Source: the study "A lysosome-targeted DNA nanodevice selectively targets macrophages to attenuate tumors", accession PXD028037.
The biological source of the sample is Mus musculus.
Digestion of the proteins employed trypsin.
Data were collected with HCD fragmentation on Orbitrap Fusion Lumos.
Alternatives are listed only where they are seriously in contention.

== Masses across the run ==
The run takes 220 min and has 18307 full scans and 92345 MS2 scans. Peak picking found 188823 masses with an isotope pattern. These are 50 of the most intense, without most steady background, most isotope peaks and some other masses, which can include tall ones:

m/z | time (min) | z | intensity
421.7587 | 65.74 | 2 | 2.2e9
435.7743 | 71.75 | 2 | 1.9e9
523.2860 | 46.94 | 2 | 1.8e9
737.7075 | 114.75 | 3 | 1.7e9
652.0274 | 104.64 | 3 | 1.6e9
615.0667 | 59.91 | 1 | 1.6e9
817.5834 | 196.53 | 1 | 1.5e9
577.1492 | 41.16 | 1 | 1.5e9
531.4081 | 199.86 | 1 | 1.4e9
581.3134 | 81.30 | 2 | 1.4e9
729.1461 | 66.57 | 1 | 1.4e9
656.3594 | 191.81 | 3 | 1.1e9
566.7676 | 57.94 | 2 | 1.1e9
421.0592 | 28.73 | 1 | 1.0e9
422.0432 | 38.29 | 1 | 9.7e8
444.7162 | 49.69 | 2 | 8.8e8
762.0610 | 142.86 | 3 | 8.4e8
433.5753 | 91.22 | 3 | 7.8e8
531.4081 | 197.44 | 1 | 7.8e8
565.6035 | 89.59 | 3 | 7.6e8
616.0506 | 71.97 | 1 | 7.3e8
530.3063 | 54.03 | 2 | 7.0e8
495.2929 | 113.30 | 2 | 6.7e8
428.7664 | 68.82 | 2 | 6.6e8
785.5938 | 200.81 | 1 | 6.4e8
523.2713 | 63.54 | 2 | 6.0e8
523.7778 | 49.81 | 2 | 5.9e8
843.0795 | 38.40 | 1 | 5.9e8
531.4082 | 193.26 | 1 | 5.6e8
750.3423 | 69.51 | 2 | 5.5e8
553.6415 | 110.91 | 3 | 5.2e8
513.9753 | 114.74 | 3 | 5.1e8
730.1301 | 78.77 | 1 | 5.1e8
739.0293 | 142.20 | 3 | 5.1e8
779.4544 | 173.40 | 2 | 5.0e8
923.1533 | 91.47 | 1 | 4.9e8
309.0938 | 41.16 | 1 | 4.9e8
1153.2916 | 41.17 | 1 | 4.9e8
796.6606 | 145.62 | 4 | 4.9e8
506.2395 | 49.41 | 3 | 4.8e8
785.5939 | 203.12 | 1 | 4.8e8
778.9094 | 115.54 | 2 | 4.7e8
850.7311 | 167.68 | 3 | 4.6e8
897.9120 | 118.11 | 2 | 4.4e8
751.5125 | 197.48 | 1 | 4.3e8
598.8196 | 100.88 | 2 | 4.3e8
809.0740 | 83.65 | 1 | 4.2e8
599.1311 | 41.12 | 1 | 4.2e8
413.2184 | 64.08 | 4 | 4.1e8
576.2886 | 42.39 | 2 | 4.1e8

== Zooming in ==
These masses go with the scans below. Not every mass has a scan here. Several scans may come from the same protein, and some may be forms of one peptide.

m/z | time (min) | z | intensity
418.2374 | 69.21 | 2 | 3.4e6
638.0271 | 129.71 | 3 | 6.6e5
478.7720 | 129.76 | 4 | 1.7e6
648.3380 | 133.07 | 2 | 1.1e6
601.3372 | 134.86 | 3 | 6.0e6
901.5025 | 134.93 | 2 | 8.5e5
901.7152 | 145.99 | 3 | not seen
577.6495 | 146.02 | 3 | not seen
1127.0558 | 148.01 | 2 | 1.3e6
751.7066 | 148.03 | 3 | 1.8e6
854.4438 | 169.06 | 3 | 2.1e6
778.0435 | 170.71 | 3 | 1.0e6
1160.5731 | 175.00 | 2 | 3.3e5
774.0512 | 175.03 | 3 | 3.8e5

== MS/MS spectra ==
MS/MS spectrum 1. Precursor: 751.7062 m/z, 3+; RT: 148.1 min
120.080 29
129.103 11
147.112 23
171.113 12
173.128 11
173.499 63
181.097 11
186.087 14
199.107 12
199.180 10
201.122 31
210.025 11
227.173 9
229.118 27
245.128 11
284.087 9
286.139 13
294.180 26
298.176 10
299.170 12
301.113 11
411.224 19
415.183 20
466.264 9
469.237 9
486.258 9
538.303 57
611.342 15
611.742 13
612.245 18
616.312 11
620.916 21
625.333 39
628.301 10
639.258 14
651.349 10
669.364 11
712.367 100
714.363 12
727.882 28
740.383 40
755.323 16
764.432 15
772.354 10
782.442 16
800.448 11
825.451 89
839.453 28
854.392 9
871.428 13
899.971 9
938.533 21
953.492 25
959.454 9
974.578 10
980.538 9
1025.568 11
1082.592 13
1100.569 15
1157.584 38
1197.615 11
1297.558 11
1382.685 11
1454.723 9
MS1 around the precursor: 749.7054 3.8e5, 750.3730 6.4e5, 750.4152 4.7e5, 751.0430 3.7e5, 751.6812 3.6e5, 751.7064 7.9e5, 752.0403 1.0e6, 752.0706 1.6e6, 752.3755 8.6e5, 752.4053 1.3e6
ID: VEGEVNSGVGQDGSLLSSPFFK
Match probability: 99%
Peak identities: 120.080 immonium F; 129.103 y1-H2O; 147.112 y1; 186.087 internal-GQ; 199.180 internal-LL-CO; 201.122 a2; 227.173 internal-LL; 229.118 b2; 245.128 internal-PF; 286.139 b3; 294.180 y2; 301.113 internal-GQD; 415.183 b4; 538.303 y4; 625.333 y5; 628.301 b6; 712.367 y6; 755.323 b8-NH3; 772.354 b8; 825.451 y7; 854.392 b9-NH3; 871.428 b9; 938.533 y8; 1025.568 y9; 1082.592 y10; 1197.615 y11; 1297.558 b14-H2O; 1382.685 y13
Further peaks fit a co-eluting peptide: LGQSVTTIPTVGFNVETVTYK, charge 3, m/z 752.07; its peaks: 171.113 b2; 299.170 b3; 411.224 y3; 611.342 y5; 740.383 y6; 800.448 b8; 839.453 y7; 953.492 y8; 1100.569 y9; 1157.584 y10

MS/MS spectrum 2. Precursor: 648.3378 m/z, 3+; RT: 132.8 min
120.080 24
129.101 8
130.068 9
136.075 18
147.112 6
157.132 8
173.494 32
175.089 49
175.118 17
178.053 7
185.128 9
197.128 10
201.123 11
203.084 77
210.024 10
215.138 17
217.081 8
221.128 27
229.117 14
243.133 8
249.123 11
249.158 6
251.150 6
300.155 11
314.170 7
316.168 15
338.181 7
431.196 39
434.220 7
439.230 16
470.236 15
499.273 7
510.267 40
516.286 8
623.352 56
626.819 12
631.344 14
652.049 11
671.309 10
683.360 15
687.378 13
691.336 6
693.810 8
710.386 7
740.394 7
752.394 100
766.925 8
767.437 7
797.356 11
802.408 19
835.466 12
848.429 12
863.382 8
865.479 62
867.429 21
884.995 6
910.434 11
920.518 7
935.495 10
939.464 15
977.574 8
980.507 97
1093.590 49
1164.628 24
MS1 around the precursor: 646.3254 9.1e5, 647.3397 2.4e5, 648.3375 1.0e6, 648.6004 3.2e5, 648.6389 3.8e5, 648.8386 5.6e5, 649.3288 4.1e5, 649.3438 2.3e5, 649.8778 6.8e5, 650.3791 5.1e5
ID: no confident match

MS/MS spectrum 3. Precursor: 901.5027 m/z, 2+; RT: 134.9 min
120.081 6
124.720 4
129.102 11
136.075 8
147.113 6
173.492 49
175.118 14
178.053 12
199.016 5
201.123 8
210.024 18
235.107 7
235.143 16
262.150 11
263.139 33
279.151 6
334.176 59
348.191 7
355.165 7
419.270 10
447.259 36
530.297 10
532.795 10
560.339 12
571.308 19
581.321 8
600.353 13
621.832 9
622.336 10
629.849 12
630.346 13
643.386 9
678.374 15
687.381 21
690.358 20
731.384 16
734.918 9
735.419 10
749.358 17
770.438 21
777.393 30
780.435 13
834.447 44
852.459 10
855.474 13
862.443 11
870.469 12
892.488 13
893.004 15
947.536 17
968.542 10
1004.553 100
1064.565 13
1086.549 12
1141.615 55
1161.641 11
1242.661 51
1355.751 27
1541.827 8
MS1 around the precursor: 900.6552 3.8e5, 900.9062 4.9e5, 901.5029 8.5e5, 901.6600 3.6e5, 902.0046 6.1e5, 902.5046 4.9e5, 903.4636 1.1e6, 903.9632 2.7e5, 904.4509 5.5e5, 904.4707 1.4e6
ID: VYAILTHGIFSGPAISR
Match probability: 99%
Peak identities: 120.081 immonium F; 136.075 immonium Y; 175.118 y1; 201.123 internal-IS; 235.107 internal-YA; 235.143 a2; 262.150 y2; 263.139 b2; 334.176 b3; 348.191 internal-YAI; 447.259 b4; 560.339 b5; 571.308 y11 2+; 600.353 y6; 621.832 y12 2+; 622.336 y12 2+ M+1; 630.346 b12 2+; 643.386 b6-H2O; 678.374 y13 2+; 687.381 y7; 734.918 y14 2+; 735.419 y14 2+ M+1; 770.438 y15 2+; 780.435 b7-H2O; 834.447 y8; 855.474 b8; 892.488 precursor-H2O 2+; 893.004 precursor-NH3 2+; 947.536 y9; 968.542 b9; 1004.553 y10; 1141.615 y11; 1242.661 y12; 1355.751 y13

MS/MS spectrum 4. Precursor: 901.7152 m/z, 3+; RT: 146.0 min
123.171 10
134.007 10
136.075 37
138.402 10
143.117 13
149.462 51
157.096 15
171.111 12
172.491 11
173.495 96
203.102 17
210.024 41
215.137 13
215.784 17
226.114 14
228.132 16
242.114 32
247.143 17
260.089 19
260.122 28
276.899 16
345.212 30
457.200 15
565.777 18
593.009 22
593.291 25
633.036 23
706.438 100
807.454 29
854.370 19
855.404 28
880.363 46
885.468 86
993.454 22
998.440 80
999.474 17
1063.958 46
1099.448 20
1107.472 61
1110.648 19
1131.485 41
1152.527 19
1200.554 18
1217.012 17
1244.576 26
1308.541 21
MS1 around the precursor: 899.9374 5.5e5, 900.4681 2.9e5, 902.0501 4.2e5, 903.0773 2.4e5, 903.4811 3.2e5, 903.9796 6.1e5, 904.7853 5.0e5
ID: VGDSMSMGNDFDVFAHIGN[Deamidated]DTSETR
Match probability: 85%
Lower-ranked matches: none of these (15%)
Peak identities: 157.096 b2; 260.089 internal-GDS; 593.291 y5; 855.404 y15 2+; 880.363 y8; 993.454 y9; 998.440 y18 2+; 1063.958 y19 2+; 1107.472 y20 2+

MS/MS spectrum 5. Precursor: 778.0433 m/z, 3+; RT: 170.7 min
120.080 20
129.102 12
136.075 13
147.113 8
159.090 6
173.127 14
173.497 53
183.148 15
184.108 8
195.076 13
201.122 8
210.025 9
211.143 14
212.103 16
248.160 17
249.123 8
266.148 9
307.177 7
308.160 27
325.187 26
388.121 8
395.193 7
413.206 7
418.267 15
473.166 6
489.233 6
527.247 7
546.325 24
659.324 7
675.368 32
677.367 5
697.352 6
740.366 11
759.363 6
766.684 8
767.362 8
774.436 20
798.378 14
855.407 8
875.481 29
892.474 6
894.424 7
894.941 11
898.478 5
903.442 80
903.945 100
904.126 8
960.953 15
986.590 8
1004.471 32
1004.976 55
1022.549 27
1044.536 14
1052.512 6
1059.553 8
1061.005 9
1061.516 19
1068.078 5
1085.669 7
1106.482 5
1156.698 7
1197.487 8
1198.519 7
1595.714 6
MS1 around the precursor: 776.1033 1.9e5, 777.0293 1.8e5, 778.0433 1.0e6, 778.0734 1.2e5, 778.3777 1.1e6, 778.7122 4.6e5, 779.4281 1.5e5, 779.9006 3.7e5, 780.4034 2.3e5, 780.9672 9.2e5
ID: NPLSDPLYDC[Carbamidomethyl]IFTVEGAGLTK, carrying a sodium ion in place of a proton (+21.982 Da) at an undetermined site
Match probability: 90%
Peak identities: 120.080 immonium F; 129.102 y1-H2O; 136.075 immonium Y; 147.113 y1; 183.148 internal-PL-CO; 184.108 a2; 195.076 b2-NH3; 201.122 y4-NH3 2+; 211.143 internal-PL; 212.103 b2; 248.160 y2; 249.123 internal-FT; 307.177 b3-H2O; 308.160 b3-NH3; 325.187 b3; 395.193 b4-NH3; 413.206 internal-PLSD; 418.267 y4; 489.233 internal-DPLY; 527.247 b5; 546.325 y6; 675.368 y7; 774.436 y8; 798.378 y14 2+; 875.481 y9; 903.442 y16 2+; 903.945 y16 2+ M+1; 960.953 y17 2+; 1004.471 y18 2+; 1004.976 y18 2+ M+1; 1022.549 y10; 1061.005 y19 2+; 1197.487 b10

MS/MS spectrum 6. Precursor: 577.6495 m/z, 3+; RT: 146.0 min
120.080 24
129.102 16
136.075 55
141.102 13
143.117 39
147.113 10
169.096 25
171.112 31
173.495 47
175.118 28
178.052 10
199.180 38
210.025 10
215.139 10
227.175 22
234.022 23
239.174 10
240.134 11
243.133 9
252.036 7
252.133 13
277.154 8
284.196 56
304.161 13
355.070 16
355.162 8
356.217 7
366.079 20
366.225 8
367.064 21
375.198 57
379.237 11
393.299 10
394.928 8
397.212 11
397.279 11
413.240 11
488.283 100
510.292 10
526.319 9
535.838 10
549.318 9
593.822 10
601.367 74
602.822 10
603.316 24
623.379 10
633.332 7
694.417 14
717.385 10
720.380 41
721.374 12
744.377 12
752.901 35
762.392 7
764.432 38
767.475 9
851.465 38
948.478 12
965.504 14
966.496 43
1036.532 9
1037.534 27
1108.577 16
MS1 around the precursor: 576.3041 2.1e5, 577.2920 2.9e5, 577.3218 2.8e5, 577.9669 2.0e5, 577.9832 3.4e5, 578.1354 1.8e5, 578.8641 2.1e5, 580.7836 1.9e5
ID: GLLIEPAAN[Deamidated]SYLLAER
Match probability: 95%
Peak identities: 136.075 immonium Y; 141.102 internal-PA-CO; 143.117 a2; 169.096 internal-PA; 171.112 b2; 175.118 y1; 199.180 internal-LL-CO; 215.139 internal-IE-CO; 227.175 internal-LL; 240.134 internal-PAA; 243.133 internal-IE; 277.154 internal-YL; 284.196 b3; 304.161 y2; 355.162 internal-PAAN[Deamidated]; 356.217 internal-LIE; 375.198 y3; 397.279 b4; 488.283 y4; 526.319 b5; 601.367 y5; 603.316 y11 2+; 623.379 b6; 694.417 b7; 764.432 y6; 851.465 y7; 948.478 y8-H2O; 966.496 y8; 1037.534 y9; 1108.577 y10

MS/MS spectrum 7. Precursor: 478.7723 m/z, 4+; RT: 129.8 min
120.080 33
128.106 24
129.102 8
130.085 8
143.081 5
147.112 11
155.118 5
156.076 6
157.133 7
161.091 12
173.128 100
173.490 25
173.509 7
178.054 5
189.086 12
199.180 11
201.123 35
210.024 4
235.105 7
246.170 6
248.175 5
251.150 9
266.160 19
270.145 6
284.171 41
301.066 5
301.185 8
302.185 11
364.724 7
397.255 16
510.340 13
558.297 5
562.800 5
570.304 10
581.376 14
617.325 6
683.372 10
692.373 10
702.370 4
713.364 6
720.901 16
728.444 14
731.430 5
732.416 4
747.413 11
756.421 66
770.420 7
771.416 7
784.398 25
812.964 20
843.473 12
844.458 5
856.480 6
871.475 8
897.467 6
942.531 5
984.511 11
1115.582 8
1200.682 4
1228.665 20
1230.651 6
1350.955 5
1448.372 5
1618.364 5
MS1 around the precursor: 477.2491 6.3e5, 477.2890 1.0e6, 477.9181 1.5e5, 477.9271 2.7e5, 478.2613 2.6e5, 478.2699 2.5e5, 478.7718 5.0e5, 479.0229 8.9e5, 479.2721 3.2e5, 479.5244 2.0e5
ID: VTSIADRLNVDFALIHK
Match probability: 99%
Peak identities: 120.080 immonium F; 129.102 y1-H2O; 130.085 y1-NH3; 147.112 y1; 161.091 internal-TS-CO; 173.128 a2; 189.086 internal-TS; 201.123 b2; 251.150 internal-IH; 266.160 y2-H2O; 270.145 b3-H2O; 284.171 y2; 364.724 y6 2+; 397.255 y3; 510.340 y4; 581.376 y5; 720.901 y12 2+; 728.444 y6; 747.413 y13-H2O 2+; 756.421 y13 2+; 812.964 y14 2+; 843.473 y7; 856.480 b8; 942.531 y8

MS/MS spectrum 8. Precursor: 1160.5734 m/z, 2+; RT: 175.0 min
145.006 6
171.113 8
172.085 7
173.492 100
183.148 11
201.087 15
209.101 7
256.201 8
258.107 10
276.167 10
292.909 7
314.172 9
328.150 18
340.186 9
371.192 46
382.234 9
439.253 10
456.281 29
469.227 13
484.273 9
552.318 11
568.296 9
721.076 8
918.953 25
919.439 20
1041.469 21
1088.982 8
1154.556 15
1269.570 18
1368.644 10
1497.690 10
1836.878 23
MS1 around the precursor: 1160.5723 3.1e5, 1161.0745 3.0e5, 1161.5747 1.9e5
ID: AELGIPLEEVDLNEMDYLTR
Match probability: 99%
Peak identities: 171.113 internal-LG; 201.087 b2; 276.167 y2; 314.172 b3; 340.186 internal-PLE; 371.192 b4; 456.281 a5; 469.227 internal-PLEE; 484.273 b5; 552.318 y4; 568.296 internal-PLEEV; 1041.469 y8; 1154.556 y9; 1269.570 y10; 1368.644 y11; 1497.690 y12; 1836.878 y15

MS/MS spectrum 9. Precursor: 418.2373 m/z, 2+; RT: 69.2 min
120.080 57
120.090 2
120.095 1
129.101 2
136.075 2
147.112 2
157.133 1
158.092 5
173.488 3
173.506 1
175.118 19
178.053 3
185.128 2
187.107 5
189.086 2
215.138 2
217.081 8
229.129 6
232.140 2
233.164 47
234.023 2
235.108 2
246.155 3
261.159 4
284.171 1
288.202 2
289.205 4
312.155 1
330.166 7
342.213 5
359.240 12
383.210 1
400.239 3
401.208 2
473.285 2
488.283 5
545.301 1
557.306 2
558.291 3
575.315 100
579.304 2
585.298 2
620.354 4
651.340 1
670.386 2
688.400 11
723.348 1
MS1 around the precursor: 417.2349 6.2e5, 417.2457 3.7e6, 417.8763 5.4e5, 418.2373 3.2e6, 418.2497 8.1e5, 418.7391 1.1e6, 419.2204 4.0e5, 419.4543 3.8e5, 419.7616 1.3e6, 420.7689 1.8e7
ID: FISELAR
Match probability: 90%
Peak identities: 120.080 immonium F; 157.133 internal-LA-CO; 158.092 y1-NH3; 175.118 y1; 185.128 internal-LA; 189.086 internal-SE-CO; 217.081 internal-SE; 229.129 y2-NH3; 233.164 a2; 246.155 y2; 261.159 b2; 312.155 internal-ISE-H2O; 330.166 internal-ISE; 342.213 y3-NH3; 359.240 y3; 488.283 y4; 557.306 y5-H2O; 558.291 y5-NH3; 575.315 y5; 670.386 y6-H2O; 688.400 y6

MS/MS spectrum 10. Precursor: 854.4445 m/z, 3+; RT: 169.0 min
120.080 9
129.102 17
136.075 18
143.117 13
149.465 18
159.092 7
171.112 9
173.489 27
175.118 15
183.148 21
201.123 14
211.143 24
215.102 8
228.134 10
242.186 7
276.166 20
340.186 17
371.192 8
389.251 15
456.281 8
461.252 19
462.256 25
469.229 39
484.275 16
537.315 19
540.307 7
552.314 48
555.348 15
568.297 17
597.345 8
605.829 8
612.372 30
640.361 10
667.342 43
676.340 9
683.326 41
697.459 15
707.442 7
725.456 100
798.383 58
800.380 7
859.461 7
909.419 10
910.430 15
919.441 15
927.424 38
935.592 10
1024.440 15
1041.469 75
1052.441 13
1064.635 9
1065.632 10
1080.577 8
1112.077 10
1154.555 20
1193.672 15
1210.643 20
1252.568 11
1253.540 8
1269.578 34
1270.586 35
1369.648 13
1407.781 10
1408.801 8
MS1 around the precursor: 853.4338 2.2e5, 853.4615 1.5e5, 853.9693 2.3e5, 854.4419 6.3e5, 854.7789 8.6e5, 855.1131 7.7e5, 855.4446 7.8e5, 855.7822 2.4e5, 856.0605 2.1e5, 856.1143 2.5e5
Relative to scan 8, this peptide measures about 241.18 Da heavier. Shared peaks include scan 8's y2, y4, y8, y9 and y10. Shifted by that mass: scan 8's b3 to 555.348 (b5 here), b4 to 612.372 (b6 here), b5 to 725.456 (b7 here).
ID: LKAELGIPLEEVDLNEMDYLTR
Match probability: 99%
Peak identities: 136.075 immonium Y; 143.117 internal-LG-CO; 171.112 internal-LG; 175.118 y1; 183.148 internal-IP-CO; 211.143 internal-IP; 215.102 internal-VD; 228.134 internal-LN; 242.186 b2; 276.166 y2; 340.186 internal-PLE; 371.192 internal-AELG; 389.251 y3; 469.229 internal-PLEE; 552.314 y4; 555.348 b5; 568.297 internal-PLEEV; 597.345 b11 2+; 612.372 b6; 667.342 y5; 683.326 internal-PLEEVD; 697.459 a7; 707.442 b7-H2O; 725.456 b7; 798.383 y6; 909.419 y7-H2O; 910.430 y15-NH3 2+; 927.424 y7; 935.592 b9; 1024.440 y8-NH3; 1041.469 y8; 1064.635 b10; 1065.632 b10 M+1; 1154.555 y9; 1193.672 b11; 1252.568 y10-NH3; 1269.578 y10; 1270.586 y10 M+1; 1407.781 b13

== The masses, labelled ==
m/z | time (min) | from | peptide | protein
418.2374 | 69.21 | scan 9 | FISELAR | -
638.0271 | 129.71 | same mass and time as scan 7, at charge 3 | VTSIADRLNVDFALIHK | Prps1
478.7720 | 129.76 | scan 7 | VTSIADRLNVDFALIHK | Prps1
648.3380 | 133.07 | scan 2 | unknown | -
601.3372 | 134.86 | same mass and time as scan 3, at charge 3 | VYAILTHGIFSGPAISR | Prps1 (or a close relative)
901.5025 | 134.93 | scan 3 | VYAILTHGIFSGPAISR | Prps1 (or a close relative)
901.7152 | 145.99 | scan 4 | VGDSMSMGNDFDVFAHIGN[Deamidated]DTSETR | Tgm2
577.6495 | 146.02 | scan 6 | GLLIEPAAN[Deamidated]SYLLAER | Tgm2
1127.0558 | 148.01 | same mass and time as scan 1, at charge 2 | VEGEVNSGVGQDGSLLSSPFFK | Predicted gene, 58354 (A0AAQ4VMW9)
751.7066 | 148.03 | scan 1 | VEGEVNSGVGQDGSLLSSPFFK | Predicted gene, 58354 (A0AAQ4VMW9)
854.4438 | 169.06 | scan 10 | LKAELGIPLEEVDLNEMDYLTR | Idi1
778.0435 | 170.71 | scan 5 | NPLSDPLYDC[Carbamidomethyl]IFTVEGAGLTK + a sodium ion in place of a proton (+21.982 Da) (site open) | Tgm2
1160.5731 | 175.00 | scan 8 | AELGIPLEEVDLNEMDYLTR | Idi1
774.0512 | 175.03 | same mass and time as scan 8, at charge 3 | AELGIPLEEVDLNEMDYLTR | Idi1

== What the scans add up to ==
- Scans 3 and 7: 2 peptides of Ribose-phosphate pyrophosphokinase 1 (Prps1, Q9D7G0). These scans cover residues 178-194 and 244-260 of its 318 residues. 1 of the peptides could also come from a close relative.
- Scans 4, 5 and 6: 3 peptides of Protein-glutamine gamma-glutamyltransferase 2 (Tgm2, P21981). These scans cover residues 479-503, 564-579 and 610-630 of its 686 residues.
- Scans 8 and 10: 2 peptides of Isopentenyl-diphosphate Delta-isomerase 1 (Idi1, P58044). These scans cover residues 112-133 of its 227 residues.